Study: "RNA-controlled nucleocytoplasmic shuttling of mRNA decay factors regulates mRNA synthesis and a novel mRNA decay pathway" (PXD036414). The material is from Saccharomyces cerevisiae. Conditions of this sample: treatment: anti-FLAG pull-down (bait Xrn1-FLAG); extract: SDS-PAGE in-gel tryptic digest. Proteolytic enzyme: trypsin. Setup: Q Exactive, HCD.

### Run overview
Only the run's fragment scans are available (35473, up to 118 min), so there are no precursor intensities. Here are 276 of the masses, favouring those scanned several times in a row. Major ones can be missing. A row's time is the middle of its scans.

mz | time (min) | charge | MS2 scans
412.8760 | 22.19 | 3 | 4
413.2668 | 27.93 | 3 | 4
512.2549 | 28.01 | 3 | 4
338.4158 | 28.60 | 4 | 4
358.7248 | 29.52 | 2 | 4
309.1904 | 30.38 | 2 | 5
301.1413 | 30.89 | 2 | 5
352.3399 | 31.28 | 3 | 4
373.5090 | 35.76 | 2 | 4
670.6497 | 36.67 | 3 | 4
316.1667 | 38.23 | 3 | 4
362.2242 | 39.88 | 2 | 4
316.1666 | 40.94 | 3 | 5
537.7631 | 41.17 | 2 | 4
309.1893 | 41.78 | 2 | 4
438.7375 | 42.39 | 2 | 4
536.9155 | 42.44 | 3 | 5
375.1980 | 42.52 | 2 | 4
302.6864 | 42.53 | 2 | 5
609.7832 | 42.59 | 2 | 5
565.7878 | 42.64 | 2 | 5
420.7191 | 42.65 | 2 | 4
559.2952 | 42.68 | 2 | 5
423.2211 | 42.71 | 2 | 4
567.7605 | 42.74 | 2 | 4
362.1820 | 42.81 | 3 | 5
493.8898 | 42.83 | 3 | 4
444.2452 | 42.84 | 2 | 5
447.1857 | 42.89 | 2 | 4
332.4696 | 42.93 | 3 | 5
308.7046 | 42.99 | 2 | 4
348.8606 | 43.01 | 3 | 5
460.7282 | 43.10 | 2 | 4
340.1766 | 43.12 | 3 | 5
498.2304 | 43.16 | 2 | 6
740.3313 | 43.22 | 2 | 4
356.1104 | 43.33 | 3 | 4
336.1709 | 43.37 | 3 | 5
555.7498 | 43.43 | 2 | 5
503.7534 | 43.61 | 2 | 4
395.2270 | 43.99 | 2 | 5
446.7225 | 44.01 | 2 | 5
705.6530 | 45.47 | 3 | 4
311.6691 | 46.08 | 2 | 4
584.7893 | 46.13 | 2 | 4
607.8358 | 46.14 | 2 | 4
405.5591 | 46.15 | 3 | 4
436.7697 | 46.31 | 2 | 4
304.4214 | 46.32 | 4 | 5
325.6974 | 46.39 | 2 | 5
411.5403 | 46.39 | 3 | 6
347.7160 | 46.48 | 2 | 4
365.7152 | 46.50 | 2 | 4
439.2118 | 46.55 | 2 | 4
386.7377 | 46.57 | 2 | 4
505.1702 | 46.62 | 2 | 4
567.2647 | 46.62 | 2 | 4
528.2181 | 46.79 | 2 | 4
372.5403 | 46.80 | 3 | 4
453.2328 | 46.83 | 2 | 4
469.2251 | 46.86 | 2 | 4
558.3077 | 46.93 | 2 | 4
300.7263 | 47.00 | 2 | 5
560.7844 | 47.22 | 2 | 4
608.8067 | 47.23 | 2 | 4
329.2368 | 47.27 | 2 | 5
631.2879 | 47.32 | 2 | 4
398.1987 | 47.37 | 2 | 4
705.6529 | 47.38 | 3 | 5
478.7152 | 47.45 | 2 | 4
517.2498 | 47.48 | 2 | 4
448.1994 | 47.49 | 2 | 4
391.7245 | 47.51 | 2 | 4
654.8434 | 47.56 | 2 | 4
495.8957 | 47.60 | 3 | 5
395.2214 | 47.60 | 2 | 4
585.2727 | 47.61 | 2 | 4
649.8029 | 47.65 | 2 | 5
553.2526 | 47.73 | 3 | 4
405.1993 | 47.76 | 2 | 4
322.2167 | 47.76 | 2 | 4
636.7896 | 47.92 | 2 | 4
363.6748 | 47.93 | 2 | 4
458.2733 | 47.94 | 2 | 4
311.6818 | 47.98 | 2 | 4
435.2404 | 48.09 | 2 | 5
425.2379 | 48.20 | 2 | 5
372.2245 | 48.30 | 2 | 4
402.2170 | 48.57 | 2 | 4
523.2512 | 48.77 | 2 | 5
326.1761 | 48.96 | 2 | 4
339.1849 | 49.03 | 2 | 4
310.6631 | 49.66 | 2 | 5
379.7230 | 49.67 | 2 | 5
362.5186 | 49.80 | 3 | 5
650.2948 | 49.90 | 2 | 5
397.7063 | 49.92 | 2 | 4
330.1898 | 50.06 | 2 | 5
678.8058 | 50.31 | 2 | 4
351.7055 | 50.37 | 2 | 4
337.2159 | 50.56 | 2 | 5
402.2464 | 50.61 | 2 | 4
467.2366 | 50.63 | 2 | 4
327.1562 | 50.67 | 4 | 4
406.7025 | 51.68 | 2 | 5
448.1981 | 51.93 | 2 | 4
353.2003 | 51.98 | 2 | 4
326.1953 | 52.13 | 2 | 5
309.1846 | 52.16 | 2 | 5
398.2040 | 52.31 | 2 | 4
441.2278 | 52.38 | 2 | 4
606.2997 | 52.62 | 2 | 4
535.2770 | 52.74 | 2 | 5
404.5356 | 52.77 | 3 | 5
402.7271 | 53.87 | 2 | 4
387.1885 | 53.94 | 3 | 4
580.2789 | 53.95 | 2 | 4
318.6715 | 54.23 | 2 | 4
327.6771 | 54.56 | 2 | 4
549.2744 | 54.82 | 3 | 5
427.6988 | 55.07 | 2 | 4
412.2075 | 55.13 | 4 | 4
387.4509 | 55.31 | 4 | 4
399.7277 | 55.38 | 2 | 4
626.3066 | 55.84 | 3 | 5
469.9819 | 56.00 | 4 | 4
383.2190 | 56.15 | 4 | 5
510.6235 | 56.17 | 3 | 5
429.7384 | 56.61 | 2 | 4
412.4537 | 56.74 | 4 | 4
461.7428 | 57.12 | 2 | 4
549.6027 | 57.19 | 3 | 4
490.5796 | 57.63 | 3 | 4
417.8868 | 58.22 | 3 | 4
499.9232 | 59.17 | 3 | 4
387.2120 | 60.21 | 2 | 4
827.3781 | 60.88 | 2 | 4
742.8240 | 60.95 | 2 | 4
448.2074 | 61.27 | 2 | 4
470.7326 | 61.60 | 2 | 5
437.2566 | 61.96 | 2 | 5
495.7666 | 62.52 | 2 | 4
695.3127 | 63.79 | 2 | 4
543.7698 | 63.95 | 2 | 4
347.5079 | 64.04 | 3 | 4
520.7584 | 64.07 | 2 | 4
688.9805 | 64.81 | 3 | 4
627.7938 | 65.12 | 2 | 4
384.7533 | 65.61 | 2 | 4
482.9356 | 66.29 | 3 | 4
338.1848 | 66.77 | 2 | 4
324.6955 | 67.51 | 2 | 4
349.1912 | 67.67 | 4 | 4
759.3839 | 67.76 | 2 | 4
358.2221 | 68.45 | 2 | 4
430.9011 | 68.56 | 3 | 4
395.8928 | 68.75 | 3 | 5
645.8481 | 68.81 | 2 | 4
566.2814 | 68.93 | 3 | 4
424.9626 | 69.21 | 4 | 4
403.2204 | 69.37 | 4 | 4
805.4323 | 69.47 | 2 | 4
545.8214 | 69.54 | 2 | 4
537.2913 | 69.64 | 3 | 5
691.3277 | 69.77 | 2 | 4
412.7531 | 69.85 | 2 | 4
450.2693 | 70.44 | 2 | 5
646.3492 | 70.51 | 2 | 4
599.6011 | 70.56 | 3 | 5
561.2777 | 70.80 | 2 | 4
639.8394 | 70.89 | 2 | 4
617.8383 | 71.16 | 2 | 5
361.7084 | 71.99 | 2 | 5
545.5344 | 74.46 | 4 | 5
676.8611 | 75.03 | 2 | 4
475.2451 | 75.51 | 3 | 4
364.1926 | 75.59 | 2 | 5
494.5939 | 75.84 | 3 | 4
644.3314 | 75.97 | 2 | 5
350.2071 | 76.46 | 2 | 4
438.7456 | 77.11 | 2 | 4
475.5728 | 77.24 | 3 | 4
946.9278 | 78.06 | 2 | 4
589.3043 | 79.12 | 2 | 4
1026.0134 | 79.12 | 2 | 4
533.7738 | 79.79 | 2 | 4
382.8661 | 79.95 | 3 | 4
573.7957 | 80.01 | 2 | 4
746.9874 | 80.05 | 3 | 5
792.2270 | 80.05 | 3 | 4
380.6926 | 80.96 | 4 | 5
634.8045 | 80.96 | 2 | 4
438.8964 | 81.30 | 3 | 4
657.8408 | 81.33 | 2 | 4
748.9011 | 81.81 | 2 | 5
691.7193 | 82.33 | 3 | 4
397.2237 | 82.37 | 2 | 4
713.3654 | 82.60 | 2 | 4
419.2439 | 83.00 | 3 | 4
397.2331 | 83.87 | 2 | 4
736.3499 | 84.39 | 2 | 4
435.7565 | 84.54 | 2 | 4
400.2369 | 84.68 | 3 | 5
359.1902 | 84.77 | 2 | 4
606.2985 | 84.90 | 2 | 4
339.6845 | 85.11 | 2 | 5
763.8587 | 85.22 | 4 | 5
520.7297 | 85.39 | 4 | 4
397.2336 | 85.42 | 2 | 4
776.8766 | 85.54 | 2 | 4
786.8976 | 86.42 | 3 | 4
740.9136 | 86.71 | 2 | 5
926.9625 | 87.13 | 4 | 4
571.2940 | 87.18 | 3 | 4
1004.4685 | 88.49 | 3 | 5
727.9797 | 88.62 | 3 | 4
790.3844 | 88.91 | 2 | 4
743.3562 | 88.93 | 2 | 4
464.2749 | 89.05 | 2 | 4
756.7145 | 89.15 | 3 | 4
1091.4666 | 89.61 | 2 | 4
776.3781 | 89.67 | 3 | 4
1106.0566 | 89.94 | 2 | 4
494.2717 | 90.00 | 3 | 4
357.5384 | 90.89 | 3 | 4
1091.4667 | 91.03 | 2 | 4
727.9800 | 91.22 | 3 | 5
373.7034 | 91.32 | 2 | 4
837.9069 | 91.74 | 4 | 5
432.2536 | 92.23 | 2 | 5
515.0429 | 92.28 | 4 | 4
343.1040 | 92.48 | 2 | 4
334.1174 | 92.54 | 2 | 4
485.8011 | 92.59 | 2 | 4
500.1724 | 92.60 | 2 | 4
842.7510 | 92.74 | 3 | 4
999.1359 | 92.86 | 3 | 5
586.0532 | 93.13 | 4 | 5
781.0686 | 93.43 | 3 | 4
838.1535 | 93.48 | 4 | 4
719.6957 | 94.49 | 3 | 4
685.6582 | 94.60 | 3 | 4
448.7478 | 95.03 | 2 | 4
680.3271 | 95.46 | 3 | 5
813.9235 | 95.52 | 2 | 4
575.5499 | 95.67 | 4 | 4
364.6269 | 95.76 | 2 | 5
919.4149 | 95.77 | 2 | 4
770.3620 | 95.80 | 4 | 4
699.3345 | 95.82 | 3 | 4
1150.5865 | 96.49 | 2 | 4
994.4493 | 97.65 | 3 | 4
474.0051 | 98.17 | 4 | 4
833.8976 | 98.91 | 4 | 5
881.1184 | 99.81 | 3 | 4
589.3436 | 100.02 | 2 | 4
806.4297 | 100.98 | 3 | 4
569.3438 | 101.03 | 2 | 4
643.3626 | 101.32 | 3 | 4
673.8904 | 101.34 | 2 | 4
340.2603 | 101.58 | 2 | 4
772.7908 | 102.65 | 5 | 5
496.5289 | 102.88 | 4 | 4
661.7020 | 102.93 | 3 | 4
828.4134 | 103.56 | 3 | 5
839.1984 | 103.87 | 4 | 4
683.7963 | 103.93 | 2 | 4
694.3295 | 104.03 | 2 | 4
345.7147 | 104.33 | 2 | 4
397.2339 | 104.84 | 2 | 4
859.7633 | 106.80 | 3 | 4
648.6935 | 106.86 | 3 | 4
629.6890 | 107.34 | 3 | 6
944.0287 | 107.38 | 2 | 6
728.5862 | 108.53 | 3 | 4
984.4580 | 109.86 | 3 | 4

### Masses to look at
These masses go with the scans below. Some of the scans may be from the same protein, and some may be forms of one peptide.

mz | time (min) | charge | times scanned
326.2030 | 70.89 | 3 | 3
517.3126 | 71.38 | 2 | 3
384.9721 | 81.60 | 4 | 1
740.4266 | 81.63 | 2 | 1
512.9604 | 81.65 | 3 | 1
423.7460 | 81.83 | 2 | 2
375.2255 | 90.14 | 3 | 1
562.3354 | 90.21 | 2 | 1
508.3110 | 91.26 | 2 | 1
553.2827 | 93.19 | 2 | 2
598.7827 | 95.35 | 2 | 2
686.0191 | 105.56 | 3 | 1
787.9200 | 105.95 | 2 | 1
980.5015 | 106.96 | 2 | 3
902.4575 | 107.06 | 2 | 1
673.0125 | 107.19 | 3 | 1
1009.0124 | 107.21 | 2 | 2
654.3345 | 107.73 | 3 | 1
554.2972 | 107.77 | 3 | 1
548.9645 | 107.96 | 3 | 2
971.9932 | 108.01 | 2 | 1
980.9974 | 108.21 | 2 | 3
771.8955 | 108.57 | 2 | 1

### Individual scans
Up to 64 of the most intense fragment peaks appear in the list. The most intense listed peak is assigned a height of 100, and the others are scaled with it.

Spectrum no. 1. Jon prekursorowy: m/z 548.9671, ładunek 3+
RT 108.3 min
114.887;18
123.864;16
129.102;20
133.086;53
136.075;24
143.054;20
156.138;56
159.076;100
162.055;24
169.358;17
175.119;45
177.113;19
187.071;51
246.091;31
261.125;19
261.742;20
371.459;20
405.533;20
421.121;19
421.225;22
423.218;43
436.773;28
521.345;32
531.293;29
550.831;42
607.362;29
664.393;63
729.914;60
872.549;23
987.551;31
Call: DAMNLLDGIKQWLK (confidence 0.90)
Assignments: 129.102: y1-H2O | 159.076: a2 | 187.071: b2 | 246.091: int(MN) | 436.773: y7++ | 550.831: y9++ | 607.362: y10++ | 664.393: y11++ | 729.914: y12++ | 872.549: y7 | 987.551: y8

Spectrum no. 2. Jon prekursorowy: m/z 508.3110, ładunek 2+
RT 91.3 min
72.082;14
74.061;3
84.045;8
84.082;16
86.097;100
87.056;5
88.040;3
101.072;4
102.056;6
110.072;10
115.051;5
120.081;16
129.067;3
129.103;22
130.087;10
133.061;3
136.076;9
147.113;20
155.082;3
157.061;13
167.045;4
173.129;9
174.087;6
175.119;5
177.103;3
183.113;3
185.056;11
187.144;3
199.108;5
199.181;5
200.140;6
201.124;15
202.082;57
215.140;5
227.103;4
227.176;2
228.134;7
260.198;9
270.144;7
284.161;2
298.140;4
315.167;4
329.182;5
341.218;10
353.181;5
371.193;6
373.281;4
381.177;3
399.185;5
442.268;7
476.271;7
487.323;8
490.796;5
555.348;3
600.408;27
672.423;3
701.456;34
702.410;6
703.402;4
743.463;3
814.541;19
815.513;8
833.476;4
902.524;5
Call: SNLTLNLLK (confidence 0.99)
Assignments: 74.061: immonium T | 84.082: immonium K-NH3 | 86.097: immonium L/I | 87.056: immonium N | 129.103: y1-H2O | 130.087: y1-NH3 | 147.113: y1 | 174.087: a2 | 185.056: b2-NH3 | 187.144: int(LT-CO) | 199.181: int(LL-CO) | 200.140: int(NL-CO) | 202.082: b2 | 215.140: int(LT) | 227.176: int(LL) | 228.134: int(NL) | 260.198: y2 | 298.140: b3-NH3 | 315.167: b3 | 329.182: int(NLT) | 341.218: int(LNL) | 373.281: y3 | 399.185: b4-NH3 | 442.268: int(NLTL) | 487.323: y4 | 600.408: y5 | 701.456: y6 | 814.541: y7

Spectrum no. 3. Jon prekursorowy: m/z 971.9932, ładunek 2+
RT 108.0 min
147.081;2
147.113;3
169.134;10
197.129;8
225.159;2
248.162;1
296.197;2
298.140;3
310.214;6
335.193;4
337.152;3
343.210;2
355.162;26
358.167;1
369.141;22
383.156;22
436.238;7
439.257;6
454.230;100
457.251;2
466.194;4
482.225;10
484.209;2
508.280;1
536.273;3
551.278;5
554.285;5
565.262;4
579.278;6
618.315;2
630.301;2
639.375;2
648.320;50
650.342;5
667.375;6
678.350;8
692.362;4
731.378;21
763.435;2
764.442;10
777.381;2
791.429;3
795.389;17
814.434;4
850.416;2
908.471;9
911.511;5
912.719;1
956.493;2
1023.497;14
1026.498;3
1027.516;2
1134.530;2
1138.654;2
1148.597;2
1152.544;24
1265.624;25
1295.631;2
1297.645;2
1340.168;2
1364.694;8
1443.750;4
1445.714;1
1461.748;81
Call: VGN(-17.03)DIPVLEDLFPDTSTK (confidence 0.35); alternatively something else (confidence 0.65)
Assignments: 147.113: y1 | 169.134: int(PV-CO) | 197.129: int(PV) | 248.162: y2 | 310.214: int(IPV) | 335.193: y3 | 369.141: b4 | 383.156: int(GN(-17.03)DI) | 436.238: y4 | 439.257: int(PVLE) | 454.230: a5 | 482.225: b5 | 554.285: int(PVLED) | 579.278: b6 | 648.320: y6 | 678.350: b7 | 731.378: y13++ | 763.435: a8 | 777.381: y7-H2O | 791.429: b8 | 795.389: y7 | 908.471: y8 | 1023.497: y9 | 1134.530: y10-H2O | 1152.544: y10 | 1265.624: y11 | 1364.694: y12 | 1443.750: y13-H2O | 1461.748: y13

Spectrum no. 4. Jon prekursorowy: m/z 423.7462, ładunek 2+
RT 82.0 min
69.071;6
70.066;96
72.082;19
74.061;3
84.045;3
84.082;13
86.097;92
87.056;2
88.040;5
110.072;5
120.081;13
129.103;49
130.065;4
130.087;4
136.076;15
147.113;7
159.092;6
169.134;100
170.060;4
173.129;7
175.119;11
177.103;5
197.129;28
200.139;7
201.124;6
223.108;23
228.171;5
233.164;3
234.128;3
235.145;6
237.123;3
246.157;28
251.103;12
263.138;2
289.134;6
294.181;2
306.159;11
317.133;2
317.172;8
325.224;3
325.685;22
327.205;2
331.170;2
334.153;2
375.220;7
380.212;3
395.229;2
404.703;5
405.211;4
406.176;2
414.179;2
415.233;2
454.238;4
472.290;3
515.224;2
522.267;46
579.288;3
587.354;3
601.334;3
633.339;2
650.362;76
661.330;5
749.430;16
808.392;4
Call: PVKFEAR (confidence 0.98)
Assignments: 70.066: immonium P | 72.082: immonium V | 84.045: immonium E-H2O | 84.082: immonium K-NH3 | 120.081: immonium F | 169.134: a2 | 175.119: y1 | 197.129: b2 | 228.171: int(VK) | 246.157: y2 | 317.172: y5-NH3++ | 325.224: b3 | 325.685: y5++ | 375.220: y6++ | 405.211: int(KFE) | 415.233: parent-NH3++ | 472.290: b4 | 522.267: y4 | 601.334: b5 | 633.339: y5-NH3 | 650.362: y5 | 749.430: y6

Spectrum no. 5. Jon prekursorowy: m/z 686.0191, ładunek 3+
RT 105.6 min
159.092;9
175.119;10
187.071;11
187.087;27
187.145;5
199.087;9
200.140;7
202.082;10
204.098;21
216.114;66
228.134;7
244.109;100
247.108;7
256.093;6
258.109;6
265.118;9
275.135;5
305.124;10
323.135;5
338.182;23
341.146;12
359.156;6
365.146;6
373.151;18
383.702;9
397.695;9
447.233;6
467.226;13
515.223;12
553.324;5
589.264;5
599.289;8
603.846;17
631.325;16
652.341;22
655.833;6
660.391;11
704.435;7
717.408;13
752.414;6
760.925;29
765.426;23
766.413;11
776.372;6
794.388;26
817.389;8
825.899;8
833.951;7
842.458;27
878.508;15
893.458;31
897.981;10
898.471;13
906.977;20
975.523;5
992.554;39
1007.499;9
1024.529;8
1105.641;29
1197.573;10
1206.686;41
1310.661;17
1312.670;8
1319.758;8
Call: GWEYSNLTLNLLK(+57.02)EYR (confidence 0.90)
Assignments: 159.092: immonium W | 175.119: y1 | 200.140: int(NL-CO) | 202.082: int(SN) | 216.114: a2 | 228.134: int(NL) | 244.109: b2 | 338.182: y2 | 365.146: int(YSN) | 373.151: b3 | 467.226: y3 | 553.324: y8++ | 603.846: y9++ | 652.341: y4 | 660.391: y10++ | 717.408: y11++ | 752.414: y12-NH3++ | 760.925: y12++ | 765.426: y5 | 833.951: y13-NH3++ | 842.458: y13++ | 878.508: y6 | 897.981: y14-H2O++ | 898.471: y14-NH3++ | 906.977: y14++ | 975.523: y7-NH3 | 992.554: y7 | 1105.641: y8 | 1206.686: y9 | 1319.758: y10

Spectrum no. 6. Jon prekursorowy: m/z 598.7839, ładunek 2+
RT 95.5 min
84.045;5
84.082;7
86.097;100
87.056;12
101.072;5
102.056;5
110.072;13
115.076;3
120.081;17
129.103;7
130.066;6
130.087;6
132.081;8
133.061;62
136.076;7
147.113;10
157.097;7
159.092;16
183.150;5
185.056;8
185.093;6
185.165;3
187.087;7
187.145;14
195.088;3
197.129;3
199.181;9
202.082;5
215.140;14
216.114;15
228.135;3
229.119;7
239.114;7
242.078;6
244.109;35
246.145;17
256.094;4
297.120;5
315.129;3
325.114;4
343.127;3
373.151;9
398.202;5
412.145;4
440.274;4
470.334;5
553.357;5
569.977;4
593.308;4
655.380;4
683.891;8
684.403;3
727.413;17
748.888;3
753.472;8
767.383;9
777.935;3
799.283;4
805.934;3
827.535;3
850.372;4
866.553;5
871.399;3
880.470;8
Call: GWEYSNLTLN (confidence 0.98)
Assignments: 84.045: immonium E-H2O | 86.097: immonium L/I | 87.056: immonium N | 102.056: immonium E | 133.061: y1 | 136.076: immonium Y | 159.092: immonium W | 187.145: int(LT-CO) | 197.129: int(LT-H2O) | 202.082: int(SN) | 215.140: int(LT) | 216.114: a2 | 228.135: y2-H2O | 229.119: y2-NH3 | 244.109: b2 | 246.145: y2 | 373.151: b3 | 850.372: b7

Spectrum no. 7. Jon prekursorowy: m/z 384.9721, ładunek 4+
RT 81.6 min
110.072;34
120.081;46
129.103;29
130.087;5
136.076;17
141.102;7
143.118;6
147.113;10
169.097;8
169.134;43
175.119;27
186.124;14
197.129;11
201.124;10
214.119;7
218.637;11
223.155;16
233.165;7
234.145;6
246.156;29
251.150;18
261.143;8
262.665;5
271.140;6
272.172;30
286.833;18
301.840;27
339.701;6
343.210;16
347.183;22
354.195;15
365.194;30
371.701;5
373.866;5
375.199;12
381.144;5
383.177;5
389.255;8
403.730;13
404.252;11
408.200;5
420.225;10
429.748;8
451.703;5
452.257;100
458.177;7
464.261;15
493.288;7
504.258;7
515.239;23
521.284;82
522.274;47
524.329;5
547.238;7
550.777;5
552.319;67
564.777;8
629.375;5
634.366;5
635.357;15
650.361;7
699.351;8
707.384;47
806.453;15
Call: HINVGIPVK(+57.02)FEAR (confidence 0.75); alternatively something else (confidence 0.25)
Assignments: 110.072: immonium H | 120.081: immonium F | 169.134: int(PV-CO) | 175.119: y1 | 186.124: int(NV-CO) | 197.129: int(PV) | 214.119: int(NV) | 223.155: a2 | 246.156: y2 | 251.150: b2 | 261.143: b5++ | 271.140: int(NVG) | 301.840: y7+++ | 347.183: b3-H2O | 354.195: y5++ | 365.194: b3 | 375.199: y3 | 403.730: y6++ | 452.257: y7++ | 464.261: b4 | 493.288: a5 | 504.258: b5-NH3 | 521.284: b5 | 634.366: b6 | 635.357: y11-NH3++ | 707.384: y5 | 806.453: y6

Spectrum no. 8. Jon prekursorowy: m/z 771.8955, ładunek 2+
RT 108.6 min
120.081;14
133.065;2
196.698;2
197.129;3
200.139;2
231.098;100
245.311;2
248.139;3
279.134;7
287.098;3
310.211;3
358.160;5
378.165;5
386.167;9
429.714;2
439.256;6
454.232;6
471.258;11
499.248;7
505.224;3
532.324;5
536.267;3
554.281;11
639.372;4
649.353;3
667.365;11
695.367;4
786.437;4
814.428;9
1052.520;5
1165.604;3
Call: VGNDIPVLEDLFPD (confidence 0.80); alternatively something else (confidence 0.20)
Assignments: 120.081: immonium F | 197.129: int(PV) | 231.098: y2 | 287.098: int(GND) | 310.211: int(IPV) | 358.160: int(LED) | 378.165: y3 | 386.167: b4 | 499.248: b5 | 505.224: int(EDLF) | 554.281: int(PVLED) | 667.365: int(PVLEDL) | 695.367: b7 | 1052.520: b10 | 1165.604: b11

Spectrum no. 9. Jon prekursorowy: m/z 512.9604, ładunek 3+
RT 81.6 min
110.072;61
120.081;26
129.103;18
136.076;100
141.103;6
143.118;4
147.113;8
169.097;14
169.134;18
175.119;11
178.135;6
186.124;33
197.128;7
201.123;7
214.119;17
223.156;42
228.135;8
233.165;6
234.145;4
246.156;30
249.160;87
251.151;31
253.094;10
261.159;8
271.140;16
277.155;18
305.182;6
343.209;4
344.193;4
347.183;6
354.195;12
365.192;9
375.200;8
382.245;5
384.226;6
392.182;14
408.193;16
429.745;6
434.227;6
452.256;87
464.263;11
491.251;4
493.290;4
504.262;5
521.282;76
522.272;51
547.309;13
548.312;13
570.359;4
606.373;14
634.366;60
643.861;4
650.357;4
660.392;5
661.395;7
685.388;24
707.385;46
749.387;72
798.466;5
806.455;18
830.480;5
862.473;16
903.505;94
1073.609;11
Against scan 4, the neutral mass is about 690.38 Da heavier. Recurring here: that scan's y1, y2 and y4.
Call: HINVGIPVK(+57.02)FEAR (confidence 0.90)
Assignments: 110.072: immonium H | 120.081: immonium F | 169.134: int(PV-CO) | 175.119: y1 | 186.124: int(NV-CO) | 197.128: int(PV) | 214.119: int(NV) | 223.156: a2 | 228.135: int(IN) | 246.156: y2 | 251.151: b2 | 271.140: int(NVG) | 347.183: b3-H2O | 354.195: y5++ | 365.192: b3 | 375.200: y3 | 382.245: int(PVK(+57.02)) | 384.226: int(INVG) | 452.256: y7++ | 464.263: b4 | 493.290: a5 | 504.262: b5-NH3 | 521.282: b5 | 522.272: y4 | 606.373: a6 | 634.366: b6 | 643.861: y11++ | 707.385: y5 | 806.455: y6 | 830.480: b8 | 903.505: y7 | 1073.609: y9

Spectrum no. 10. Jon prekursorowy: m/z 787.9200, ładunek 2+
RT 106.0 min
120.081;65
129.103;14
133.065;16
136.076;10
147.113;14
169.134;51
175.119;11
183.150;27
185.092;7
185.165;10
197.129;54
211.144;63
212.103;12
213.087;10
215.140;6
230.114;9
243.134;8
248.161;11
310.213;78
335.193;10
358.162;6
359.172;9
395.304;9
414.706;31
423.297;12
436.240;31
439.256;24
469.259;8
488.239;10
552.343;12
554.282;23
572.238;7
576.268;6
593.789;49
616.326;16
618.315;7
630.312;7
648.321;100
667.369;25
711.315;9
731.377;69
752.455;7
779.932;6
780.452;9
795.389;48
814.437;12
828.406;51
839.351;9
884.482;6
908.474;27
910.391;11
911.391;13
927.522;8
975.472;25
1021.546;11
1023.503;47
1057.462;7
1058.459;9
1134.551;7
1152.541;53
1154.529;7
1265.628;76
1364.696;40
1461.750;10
Call: IPVLEDLFPDTSTK (confidence 0.99)
Assignments: 120.081: immonium F | 129.103: y1-H2O | 147.113: y1 | 169.134: int(PV-CO) | 183.150: a2 | 185.092: int(PD-CO) | 197.129: int(PV) | 211.144: b2 | 213.087: int(PD) | 215.140: int(LE-CO) | 243.134: int(LE) | 248.161: y2 | 310.213: b3 | 335.193: y3 | 358.162: int(LED) | 395.304: a4 | 423.297: b4 | 436.240: y4 | 439.256: int(PVLE) | 552.343: b5 | 554.282: int(PVLED) | 630.312: y6-H2O | 648.321: y6 | 667.369: b6 | 731.377: y13++ | 752.455: a7 | 780.452: b7 | 795.389: y7 | 908.474: y8 | 927.522: b8 | 1023.503: y9 | 1152.541: y10 | 1265.628: y11 | 1364.696: y12 | 1461.750: y13

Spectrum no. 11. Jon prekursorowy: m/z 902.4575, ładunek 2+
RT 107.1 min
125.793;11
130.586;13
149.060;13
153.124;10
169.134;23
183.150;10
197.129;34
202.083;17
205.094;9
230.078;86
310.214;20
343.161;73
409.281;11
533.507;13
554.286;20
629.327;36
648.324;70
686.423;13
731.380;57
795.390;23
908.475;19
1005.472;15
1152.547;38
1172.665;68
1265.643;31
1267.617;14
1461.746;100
Relative to scan 10, this peptide measures about 229.08 Da heavier. Recurring here: that scan's y6, y7, y8, y10, y13 and y13++.
Call: NDIPVLEDLFPDTSTK (confidence 0.90)
Assignments: 169.134: int(PV-CO) | 197.129: int(PV) | 202.083: a2 | 230.078: b2 | 310.214: int(IPV) | 343.161: b3 | 554.286: int(PVLED) | 648.324: y6 | 731.380: y13++ | 795.390: y7 | 908.475: y8 | 1152.547: y10 | 1461.746: y13

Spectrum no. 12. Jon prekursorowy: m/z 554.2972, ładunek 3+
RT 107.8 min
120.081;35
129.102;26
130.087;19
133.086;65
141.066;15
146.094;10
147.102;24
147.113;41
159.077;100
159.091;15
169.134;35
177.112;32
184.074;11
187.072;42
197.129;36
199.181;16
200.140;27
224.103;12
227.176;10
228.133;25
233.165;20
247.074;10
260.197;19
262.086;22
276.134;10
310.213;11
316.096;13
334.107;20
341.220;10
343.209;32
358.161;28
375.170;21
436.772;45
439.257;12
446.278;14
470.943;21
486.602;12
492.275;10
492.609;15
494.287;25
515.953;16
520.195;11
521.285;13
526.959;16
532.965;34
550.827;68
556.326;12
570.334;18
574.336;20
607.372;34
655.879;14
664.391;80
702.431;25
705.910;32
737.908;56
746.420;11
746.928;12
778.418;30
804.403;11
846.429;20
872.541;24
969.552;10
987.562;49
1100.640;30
Compared with scan 1, the neutral mass is about 15.99 Da heavier. The peaks in common include scan 1's b2, y7, y7++, y8, y9++, y10++ and y11++. Moved by the same mass, divided by the ion's charge: scan 1's y12++ to 737.908.
Call: DAM(+15.99)NLLDGIKQWLK (confidence 0.99)
Assignments: 129.102: y1-H2O | 130.087: y1-NH3 | 147.113: y1 | 159.077: a2 | 159.091: immonium W | 187.072: b2 | 199.181: int(LL-CO) | 200.140: int(NL-CO) | 227.176: int(LL) | 228.133: int(NL) | 260.197: y2 | 262.086: int(M(+15.99)N) | 316.096: b3-H2O | 334.107: b3 | 341.220: int(NLL) | 343.209: y5-NH3++ | 375.170: int(M(+15.99)NL) | 436.772: y7++ | 446.278: y3 | 492.275: y12+++ | 492.609: y12+++ iso1 | 494.287: y8++ | 515.953: y13+++ | 532.965: parent-CH4SO+++ | 550.827: y9++ | 556.326: y4-H2O | 574.336: y4 | 607.372: y10++ | 655.879: y11-NH3++ | 664.391: y11++ | 702.431: y5 | 705.910: y12-CH4SO++ | 737.908: y12++ | 872.541: y7 | 969.552: y8-H2O | 987.562: y8 | 1100.640: y9

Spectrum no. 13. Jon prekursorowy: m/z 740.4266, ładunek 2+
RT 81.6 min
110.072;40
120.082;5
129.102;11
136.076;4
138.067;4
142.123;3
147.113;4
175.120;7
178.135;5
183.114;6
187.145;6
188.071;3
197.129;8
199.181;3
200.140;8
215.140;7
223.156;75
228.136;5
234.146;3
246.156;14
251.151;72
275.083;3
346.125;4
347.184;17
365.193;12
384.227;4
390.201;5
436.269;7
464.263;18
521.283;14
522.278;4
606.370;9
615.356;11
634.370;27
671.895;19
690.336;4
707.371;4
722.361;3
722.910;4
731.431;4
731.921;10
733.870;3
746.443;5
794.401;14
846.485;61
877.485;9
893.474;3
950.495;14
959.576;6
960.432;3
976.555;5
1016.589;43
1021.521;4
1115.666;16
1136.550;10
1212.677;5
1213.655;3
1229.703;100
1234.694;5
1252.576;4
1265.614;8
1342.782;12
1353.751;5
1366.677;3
Compared with scan 9, the neutral mass is about 57.02 Da lighter. Shared peaks include that scan's b2, b3, b4, b5, b6, y1 and y2. Moved by the same mass, divided by the ion's charge: that scan's y7 to 846.485, y9 to 1016.589, y11++ to 615.356.
Call: HINVGIPVKFEAR (confidence 0.99)
Assignments: 110.072: immonium H | 120.082: immonium F | 175.120: y1 | 197.129: int(PV) | 200.140: int(IN-CO) | 223.156: a2 | 228.136: int(IN) | 246.156: y2 | 251.151: b2 | 347.184: b3-H2O | 365.193: b3 | 384.227: int(INVG) | 436.269: a4 | 464.263: b4 | 521.283: b5 | 606.370: a6 | 615.356: y11++ | 634.370: b6 | 671.895: y12++ | 731.431: b7 | 731.921: parent-NH3++ | 846.485: y7 | 959.576: y8 | 1016.589: y9 | 1115.666: y10 | 1212.677: y11-NH3 | 1229.703: y11 | 1234.694: b11 | 1342.782: y12

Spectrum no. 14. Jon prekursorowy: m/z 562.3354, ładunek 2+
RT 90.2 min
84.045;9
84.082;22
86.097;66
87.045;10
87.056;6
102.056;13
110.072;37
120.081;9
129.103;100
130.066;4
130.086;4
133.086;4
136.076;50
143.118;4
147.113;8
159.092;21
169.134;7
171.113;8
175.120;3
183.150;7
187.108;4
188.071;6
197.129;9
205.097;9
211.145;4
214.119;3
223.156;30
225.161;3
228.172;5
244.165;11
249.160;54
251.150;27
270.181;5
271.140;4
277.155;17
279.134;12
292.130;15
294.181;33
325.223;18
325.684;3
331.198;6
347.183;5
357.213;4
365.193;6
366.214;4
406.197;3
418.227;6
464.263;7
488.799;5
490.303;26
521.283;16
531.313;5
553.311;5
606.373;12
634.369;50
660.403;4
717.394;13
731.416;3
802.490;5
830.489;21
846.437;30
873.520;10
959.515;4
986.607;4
Against scan 13, the neutral mass is about 356.18 Da lighter. Recurring here: that scan's b2, b3, b4, b5, b6 and b7. Moved by the same mass: scan 13's y7 to 490.303 (y4 here), y9 to 660.403 (y6 here), y11 to 873.520 (y8 here), y12 to 986.607 (y9 here).
Call: HINVGIPVKF (confidence 0.99)
Assignments: 84.082: immonium K-NH3 | 86.097: immonium L/I | 87.056: immonium N | 110.072: immonium H | 120.081: immonium F | 143.118: int(GI-CO) | 169.134: int(PV-CO) | 171.113: int(GI) | 183.150: int(IP-CO) | 197.129: int(PV) | 211.145: int(IP) | 214.119: int(NV) | 223.156: a2 | 228.172: int(VK) | 251.150: b2 | 270.181: int(VGI) | 271.140: int(NVG) | 277.155: y2-NH3 | 294.181: y2 | 325.223: int(PVK) | 347.183: b3-H2O | 365.193: b3 | 366.214: b7++ | 464.263: b4 | 490.303: y4 | 521.283: b5 | 606.373: a6 | 634.369: b6 | 660.403: y6 | 731.416: b7 | 802.490: a8 | 830.489: b8 | 873.520: y8 | 986.607: y9

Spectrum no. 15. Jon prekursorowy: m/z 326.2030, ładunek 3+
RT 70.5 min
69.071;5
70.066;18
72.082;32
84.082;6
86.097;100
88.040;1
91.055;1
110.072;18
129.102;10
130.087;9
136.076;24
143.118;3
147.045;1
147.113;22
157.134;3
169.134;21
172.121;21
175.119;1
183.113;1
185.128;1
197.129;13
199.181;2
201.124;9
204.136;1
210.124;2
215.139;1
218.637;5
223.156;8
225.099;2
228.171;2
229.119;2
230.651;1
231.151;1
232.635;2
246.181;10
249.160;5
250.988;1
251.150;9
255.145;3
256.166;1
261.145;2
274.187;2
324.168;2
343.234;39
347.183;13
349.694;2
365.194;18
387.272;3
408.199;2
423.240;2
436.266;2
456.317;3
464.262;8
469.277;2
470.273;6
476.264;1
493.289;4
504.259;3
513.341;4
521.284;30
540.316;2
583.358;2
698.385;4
Relative to scan 14, this peptide measures about 147.07 Da lighter. Shared peaks include that scan's b2, b3, b4 and b5. Shifted by that mass: scan 14's y2 to 147.113 (y1 here), y4 to 343.234 (y3 here), y6 to 513.341 (y5 here).
Call: HINVGIPVK (confidence 0.99)
Assignments: 70.066: immonium P | 72.082: immonium V | 84.082: immonium K-NH3 | 86.097: immonium L/I | 110.072: immonium H | 129.102: y1-H2O | 130.087: y1-NH3 | 147.113: y1 | 169.134: int(PV-CO) | 172.121: y3++ | 197.129: int(PV) | 223.156: a2 | 228.171: y2-H2O | 232.635: b4++ | 246.181: y2 | 251.150: b2 | 261.145: b5++ | 343.234: y3 | 347.183: b3-H2O | 365.194: b3 | 436.266: a4 | 456.317: y4 | 464.262: b4 | 493.289: a5 | 504.259: b5-NH3 | 513.341: y5 | 521.284: b5

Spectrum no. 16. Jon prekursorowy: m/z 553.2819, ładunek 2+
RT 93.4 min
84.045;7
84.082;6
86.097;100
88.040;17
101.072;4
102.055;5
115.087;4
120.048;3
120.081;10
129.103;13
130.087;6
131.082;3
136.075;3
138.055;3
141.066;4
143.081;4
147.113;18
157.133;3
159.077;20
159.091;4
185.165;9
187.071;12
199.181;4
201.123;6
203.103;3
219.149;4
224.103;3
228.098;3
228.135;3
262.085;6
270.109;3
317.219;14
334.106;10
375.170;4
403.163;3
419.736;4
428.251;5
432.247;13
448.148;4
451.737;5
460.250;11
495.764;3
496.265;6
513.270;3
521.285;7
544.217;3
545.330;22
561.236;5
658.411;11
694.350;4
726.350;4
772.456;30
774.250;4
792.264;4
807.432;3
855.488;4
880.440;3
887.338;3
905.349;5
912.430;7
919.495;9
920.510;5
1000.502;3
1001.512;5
Compared with scan 12, the neutral mass is about 555.32 Da lighter. Recurring here: scan 12's b2, b3 and y1. Shifted by that mass, divided by the ion's charge: scan 12's y7 to 317.219 (y3 here), y8 to 432.247 (y4 here), y9 to 545.330 (y5 here), y12++ to 460.250 (y8++ here).
Call: DAM(+15.99)NLLDGIK (confidence 0.99)
Assignments: 84.082: immonium K-NH3 | 86.097: immonium L/I | 88.040: a1 | 129.103: y1-H2O | 130.087: y1-NH3 | 147.113: y1 | 159.077: a2 | 187.071: b2 | 228.135: int(NL) | 262.085: int(M(+15.99)N) | 270.109: b3-CH4SO | 317.219: y3 | 334.106: b3 | 375.170: int(M(+15.99)NL) | 428.251: y8-CH4SO++ | 432.247: y4 | 448.148: b4 | 451.737: y8-NH3++ | 460.250: y8++ | 495.764: y9++ | 521.285: parent-CH4SO++ | 545.330: y5 | 561.236: b5 | 658.411: y6 | 772.456: y7 | 855.488: y8-CH4SO | 919.495: y8

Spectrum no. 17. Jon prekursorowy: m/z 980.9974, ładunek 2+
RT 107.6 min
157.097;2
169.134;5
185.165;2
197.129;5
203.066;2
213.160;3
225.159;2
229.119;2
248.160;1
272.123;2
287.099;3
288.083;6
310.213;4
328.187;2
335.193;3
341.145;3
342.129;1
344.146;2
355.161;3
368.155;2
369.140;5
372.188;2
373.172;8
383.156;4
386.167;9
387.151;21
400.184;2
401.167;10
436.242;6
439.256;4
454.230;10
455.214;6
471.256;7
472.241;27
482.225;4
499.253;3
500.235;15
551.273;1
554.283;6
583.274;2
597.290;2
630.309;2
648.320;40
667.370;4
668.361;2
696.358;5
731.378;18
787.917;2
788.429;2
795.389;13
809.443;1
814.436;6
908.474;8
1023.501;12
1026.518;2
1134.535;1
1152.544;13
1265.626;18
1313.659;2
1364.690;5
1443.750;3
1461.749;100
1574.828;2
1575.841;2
Relative to scan 11, this peptide measures about 157.08 Da heavier. The peaks in common include that scan's y6, y7, y8, y10, y13 and y13++. Moved by the same mass: scan 11's b2 to 387.151 (b4 here), b3 to 500.235 (b5 here).
Call: VGN(+0.98)DIPVLEDLFPDTSTK (confidence 0.99)
Assignments: 157.097: b2 | 169.134: int(PV-CO) | 185.165: int(VL-CO) | 197.129: int(PV) | 213.160: int(VL) | 229.119: int(DI) | 248.160: y2 | 272.123: b3 | 288.083: int(GN(+0.98)D) | 310.213: int(IPV) | 335.193: y3 | 344.146: int(N(+0.98)DI) | 369.140: b4-H2O | 387.151: b4 | 401.167: int(GN(+0.98)DI) | 436.242: y4 | 439.256: int(PVLE) | 472.241: a5 | 482.225: b5-H2O | 500.235: b5 | 551.273: y5 | 554.283: int(PVLED) | 597.290: b6 | 630.309: y6-H2O | 648.320: y6 | 667.370: int(PVLEDL) | 668.361: a7 | 696.358: b7 | 731.378: y13++ | 787.917: y14++ | 795.389: y7 | 809.443: b8 | 908.474: y8 | 1023.501: y9 | 1134.535: y10-H2O | 1152.544: y10 | 1265.626: y11 | 1313.659: b12 | 1364.690: y12 | 1443.750: y13-H2O | 1461.749: y13 | 1574.828: y14 | 1575.841: y14 iso1

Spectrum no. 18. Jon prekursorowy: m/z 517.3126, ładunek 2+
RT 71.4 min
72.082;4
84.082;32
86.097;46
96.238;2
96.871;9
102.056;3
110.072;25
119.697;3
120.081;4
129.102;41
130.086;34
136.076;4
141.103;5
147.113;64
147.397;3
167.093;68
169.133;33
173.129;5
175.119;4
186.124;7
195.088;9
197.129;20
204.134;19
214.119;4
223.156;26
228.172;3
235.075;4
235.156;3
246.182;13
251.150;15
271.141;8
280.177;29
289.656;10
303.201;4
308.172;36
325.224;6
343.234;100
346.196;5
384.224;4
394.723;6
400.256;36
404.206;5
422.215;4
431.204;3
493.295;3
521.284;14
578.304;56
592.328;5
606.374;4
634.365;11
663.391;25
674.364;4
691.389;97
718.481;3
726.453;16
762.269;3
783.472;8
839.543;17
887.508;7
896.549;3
Against scan 15, this peptide measures about 57.02 Da heavier. Shared peaks include scan 15's y1, y2 and y3. Shifted by that mass, divided by the ion's charge: that scan's b2 to 308.172, b3 to 422.215, b4 to 521.284, b5 to 578.304, b5++ to 289.656.
Call: H(+57.02)INVGIPVK (confidence 0.80); alternatively (+57.02)-HINVGIPVK (confidence 0.10)
Assignments for the leading candidate: 72.082: immonium V | 84.082: immonium K-NH3 | 86.097: immonium L/I | 110.072: immonium H | 129.102: y1-H2O | 130.086: y1-NH3 | 147.113: y1 | 167.093: a1 | 169.133: int(PV-CO) | 186.124: int(NV-CO) | 197.129: int(PV) | 214.119: int(NV) | 228.172: y2-H2O | 246.182: y2 | 271.141: int(NVG) | 280.177: a2 | 289.656: b5++ | 308.172: b2 | 325.224: y3-H2O | 343.234: y3 | 346.196: b6++ | 384.224: int(INVG) | 394.723: b7++ | 404.206: b3-H2O | 422.215: b3 | 521.284: b4 | 578.304: b5 | 663.391: a6 | 674.364: b6-NH3 | 691.389: b6 | 726.453: y7 | 839.543: y8 | 887.508: b8

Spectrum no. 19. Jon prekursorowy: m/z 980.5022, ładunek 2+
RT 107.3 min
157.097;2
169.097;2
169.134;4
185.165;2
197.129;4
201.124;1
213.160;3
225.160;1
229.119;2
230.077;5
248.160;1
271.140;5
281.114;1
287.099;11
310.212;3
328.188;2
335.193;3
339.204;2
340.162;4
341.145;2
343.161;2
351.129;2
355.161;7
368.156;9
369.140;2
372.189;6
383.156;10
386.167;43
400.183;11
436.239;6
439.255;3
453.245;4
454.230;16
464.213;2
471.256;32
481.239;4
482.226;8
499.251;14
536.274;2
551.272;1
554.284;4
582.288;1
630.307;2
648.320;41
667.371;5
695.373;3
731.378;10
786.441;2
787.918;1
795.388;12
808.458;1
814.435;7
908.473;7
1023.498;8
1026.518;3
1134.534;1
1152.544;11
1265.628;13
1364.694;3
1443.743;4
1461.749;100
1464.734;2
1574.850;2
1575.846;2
Relative to scan 17, the neutral mass is about 0.99 Da lighter. The peaks in common include scan 17's y8, y9, y10, y11, y12, y13, y13++ and y14++. Shifted by that mass: scan 17's b3 to 271.140, b4 to 386.167, b5 to 499.251, b7 to 695.373, b8 to 808.458.
Call: VGNDIPVLEDLFPDTSTK (confidence 0.99)
Assignments: 157.097: b2 | 169.134: int(PV-CO) | 185.165: int(VL-CO) | 197.129: int(PV) | 201.124: int(DI-CO) | 213.160: int(VL) | 229.119: int(DI) | 230.077: int(ND) | 248.160: y2 | 271.140: b3 | 287.099: int(GND) | 310.212: int(IPV) | 335.193: y3 | 343.161: int(NDI) | 368.156: b4-H2O | 369.140: b4-NH3 | 386.167: b4 | 400.183: int(GNDI) | 436.239: y4 | 439.255: int(PVLE) | 471.256: a5 | 481.239: b5-H2O | 482.226: b5-NH3 | 499.251: b5 | 551.272: y5 | 554.284: int(PVLED) | 630.307: y6-H2O | 648.320: y6 | 667.371: int(PVLEDL) | 695.373: b7 | 731.378: y13++ | 787.918: y14++ | 795.388: y7 | 808.458: b8 | 908.473: y8 | 1023.498: y9 | 1134.534: y10-H2O | 1152.544: y10 | 1265.628: y11 | 1364.694: y12 | 1443.743: y13-H2O | 1461.749: y13

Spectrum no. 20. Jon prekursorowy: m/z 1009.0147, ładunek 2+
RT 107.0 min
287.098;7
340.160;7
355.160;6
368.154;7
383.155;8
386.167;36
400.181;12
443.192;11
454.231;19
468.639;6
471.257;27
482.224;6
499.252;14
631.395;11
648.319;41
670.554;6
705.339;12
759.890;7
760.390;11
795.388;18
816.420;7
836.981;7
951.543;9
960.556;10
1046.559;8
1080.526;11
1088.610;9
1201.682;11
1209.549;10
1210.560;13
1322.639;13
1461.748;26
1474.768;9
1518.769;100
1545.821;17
Call: VGNDIPVLED(+57.02)LFPDTSTK (confidence 0.35); alternatively something else (confidence 0.65)
Assignments: 287.098: int(GND) | 368.154: b4-H2O | 386.167: b4 | 400.181: int(GNDI) | 471.257: a5 | 482.224: b5-NH3 | 499.252: b5 | 648.319: y6 | 759.890: y13++ | 760.390: y13++ iso1 | 795.388: y7 | 816.420: y14++ | 1080.526: y9 | 1209.549: y10 | 1210.560: y10 iso1 | 1322.639: y11 | 1518.769: y13

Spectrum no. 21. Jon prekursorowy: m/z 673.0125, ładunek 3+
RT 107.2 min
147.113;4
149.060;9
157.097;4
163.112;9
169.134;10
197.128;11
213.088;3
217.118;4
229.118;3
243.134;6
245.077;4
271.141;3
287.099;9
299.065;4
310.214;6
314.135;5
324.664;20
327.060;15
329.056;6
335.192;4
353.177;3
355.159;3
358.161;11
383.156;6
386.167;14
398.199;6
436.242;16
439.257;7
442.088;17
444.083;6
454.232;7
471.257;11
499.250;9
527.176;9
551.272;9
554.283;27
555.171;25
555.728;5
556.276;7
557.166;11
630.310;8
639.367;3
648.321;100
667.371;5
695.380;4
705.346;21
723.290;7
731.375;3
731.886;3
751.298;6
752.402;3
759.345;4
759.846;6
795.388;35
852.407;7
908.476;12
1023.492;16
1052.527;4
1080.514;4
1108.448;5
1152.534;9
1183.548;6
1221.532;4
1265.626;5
Call: VGND(+57.02)IPVLEDLFPDTSTK (confidence 0.30); alternatively something else (confidence 0.70)
Assignments: 147.113: y1 | 157.097: b2 | 169.134: int(PV-CO) | 197.128: int(PV) | 213.088: int(PD) | 229.118: int(DL) | 243.134: int(LE) | 245.077: int(ED) | 271.141: b3 | 287.099: int(ND(+57.02)) | 310.214: int(IPV) | 314.135: int(PDT) | 324.664: y6++ | 335.192: y3 | 358.161: int(LED) | 398.199: y7++ | 436.242: y4 | 439.257: int(PVLE) | 551.272: y5 | 554.283: int(PVLED) | 556.276: b5 | 630.310: y6-H2O | 648.321: y6 | 667.371: int(PVLEDL) | 731.375: y13++ | 752.402: b7 | 795.388: y7 | 908.476: y8 | 1023.492: y9 | 1152.534: y10 | 1265.626: y11

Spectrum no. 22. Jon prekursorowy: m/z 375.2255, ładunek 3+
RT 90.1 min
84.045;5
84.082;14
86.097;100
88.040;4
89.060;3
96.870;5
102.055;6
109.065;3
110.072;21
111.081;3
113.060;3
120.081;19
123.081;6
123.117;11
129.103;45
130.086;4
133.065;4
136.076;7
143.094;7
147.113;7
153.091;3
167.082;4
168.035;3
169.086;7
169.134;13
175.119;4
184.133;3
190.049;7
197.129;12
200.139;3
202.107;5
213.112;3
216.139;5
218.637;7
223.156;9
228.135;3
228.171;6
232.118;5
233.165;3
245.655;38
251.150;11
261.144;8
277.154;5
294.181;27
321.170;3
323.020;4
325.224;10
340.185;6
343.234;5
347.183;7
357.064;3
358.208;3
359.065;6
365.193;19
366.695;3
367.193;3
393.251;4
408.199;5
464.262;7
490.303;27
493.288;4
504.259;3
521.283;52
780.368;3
Same neutral mass as scan 14, in a different charge state and at about the same time. Recurring here: that scan's b2, b3, b4, b5, y2 and y4.
Call: HINVGIPVKF (confidence 0.99)
Assignments: 84.082: immonium K-NH3 | 86.097: immonium L/I | 110.072: immonium H | 120.081: immonium F | 197.129: y3++ | 200.139: int(IN-CO) | 223.156: a2 | 228.135: int(IN) | 228.171: int(VK) | 245.655: y4++ | 251.150: b2 | 261.144: b5++ | 277.154: y2-NH3 | 294.181: y2 | 325.224: int(PVK) | 347.183: b3-H2O | 365.193: b3 | 393.251: y3 | 464.262: b4 | 490.303: y4 | 493.288: a5 | 504.259: b5-NH3 | 521.283: b5

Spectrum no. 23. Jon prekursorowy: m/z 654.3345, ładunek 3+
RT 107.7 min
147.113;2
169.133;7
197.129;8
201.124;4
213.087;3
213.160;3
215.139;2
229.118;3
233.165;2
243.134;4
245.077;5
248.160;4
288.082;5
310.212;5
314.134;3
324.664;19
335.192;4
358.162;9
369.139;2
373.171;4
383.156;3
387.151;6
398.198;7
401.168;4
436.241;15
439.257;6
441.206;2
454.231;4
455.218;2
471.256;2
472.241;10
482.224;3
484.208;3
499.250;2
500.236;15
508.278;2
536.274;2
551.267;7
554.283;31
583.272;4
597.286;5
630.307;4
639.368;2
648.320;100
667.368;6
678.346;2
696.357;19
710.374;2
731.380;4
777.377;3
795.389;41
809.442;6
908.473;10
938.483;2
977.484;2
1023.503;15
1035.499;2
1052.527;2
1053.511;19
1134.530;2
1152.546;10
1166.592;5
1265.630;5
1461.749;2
The same neutral mass as scan 17, in a different charge state and at about the same time. Recurring here: scan 17's y6, y7, y8, y9, y10, y11, y13 and y13++.
Call: VGN(+0.98)DIPVLEDLFPDTSTK (confidence 0.95)
Assignments: 147.113: y1 | 169.133: int(PV-CO) | 197.129: int(PV) | 201.124: int(DI-CO) | 213.087: int(PD) | 213.160: int(VL) | 215.139: int(LE-CO) | 229.118: int(DI) | 243.134: int(LE) | 245.077: int(ED) | 248.160: y2 | 288.082: int(GN(+0.98)D) | 310.212: int(IPV) | 314.134: int(PDT) | 324.664: y6++ | 335.192: y3 | 358.162: int(LED) | 369.139: b4-H2O | 387.151: b4 | 398.198: y7++ | 401.168: int(GN(+0.98)DI) | 436.241: y4 | 439.257: int(PVLE) | 472.241: a5 | 482.224: b5-H2O | 500.236: b5 | 551.267: y5 | 554.283: int(PVLED) | 597.286: b6 | 630.307: y6-H2O | 648.320: y6 | 667.368: int(PVLEDL) | 678.346: b7-H2O | 696.357: b7 | 731.380: y13++ | 777.377: y7-H2O | 795.389: y7 | 809.442: b8 | 908.473: y8 | 938.483: b9 | 1023.503: y9 | 1035.499: b10-H2O | 1053.511: b10 | 1134.530: y10-H2O | 1152.546: y10 | 1166.592: b11 | 1265.630: y11 | 1461.749: y13

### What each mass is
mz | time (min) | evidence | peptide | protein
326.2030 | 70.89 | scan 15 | HINVGIPVK | XRN1
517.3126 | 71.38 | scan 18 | H(+57.02)INVGIPVK (site uncertain) | XRN1
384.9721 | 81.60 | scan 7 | HINVGIPVK(+57.02)FEAR (uncertain) | XRN1, if the peptide is right
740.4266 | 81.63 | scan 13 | HINVGIPVKFEAR | XRN1
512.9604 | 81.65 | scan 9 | HINVGIPVK(+57.02)FEAR | XRN1
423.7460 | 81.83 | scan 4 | PVKFEAR | XRN1
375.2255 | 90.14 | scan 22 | HINVGIPVKF | XRN1
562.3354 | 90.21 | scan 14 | HINVGIPVKF | XRN1
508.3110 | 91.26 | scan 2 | SNLTLNLLK | XRN1
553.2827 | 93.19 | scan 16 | DAM(+15.99)NLLDGIK | XRN1
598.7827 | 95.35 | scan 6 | GWEYSNLTLN | XRN1
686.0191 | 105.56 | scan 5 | GWEYSNLTLNLLK(+57.02)EYR | XRN1
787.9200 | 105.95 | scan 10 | IPVLEDLFPDTSTK | XRN1
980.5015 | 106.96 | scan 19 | VGNDIPVLEDLFPDTSTK | XRN1
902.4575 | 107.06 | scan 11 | NDIPVLEDLFPDTSTK | XRN1
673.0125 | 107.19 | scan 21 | VGND(+57.02)IPVLEDLFPDTSTK (only a guess) | XRN1, if the peptide is right
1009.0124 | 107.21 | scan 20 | VGNDIPVLED(+57.02)LFPDTSTK (only a guess) | XRN1, if the peptide is right
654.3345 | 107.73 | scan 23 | VGN(+0.98)DIPVLEDLFPDTSTK | XRN1
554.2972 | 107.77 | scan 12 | DAM(+15.99)NLLDGIKQWLK | XRN1
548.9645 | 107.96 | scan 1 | DAMNLLDGIKQWLK | XRN1
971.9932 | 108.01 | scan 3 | VGN(-17.03)DIPVLEDLFPDTSTK (only a guess) | XRN1, if the peptide is right
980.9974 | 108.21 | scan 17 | VGN(+0.98)DIPVLEDLFPDTSTK | XRN1
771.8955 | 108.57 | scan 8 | VGNDIPVLEDLFPD (uncertain) | XRN1, if the peptide is right

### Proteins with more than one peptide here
- Scans 1, 2, 4, 5, 6, 9, 10, 11, 12, 13, 14, 15, 16, 17, 18, 19, 22 and 23: 12 peptides of 5'-3' exoribonuclease 1 (XRN1, P22147). These scans cover residues 1014-1026, 1040-1055 and 1068-1099 of its 1528 residues. Scans 3, 7, 8, 20 and 21 may belong here too.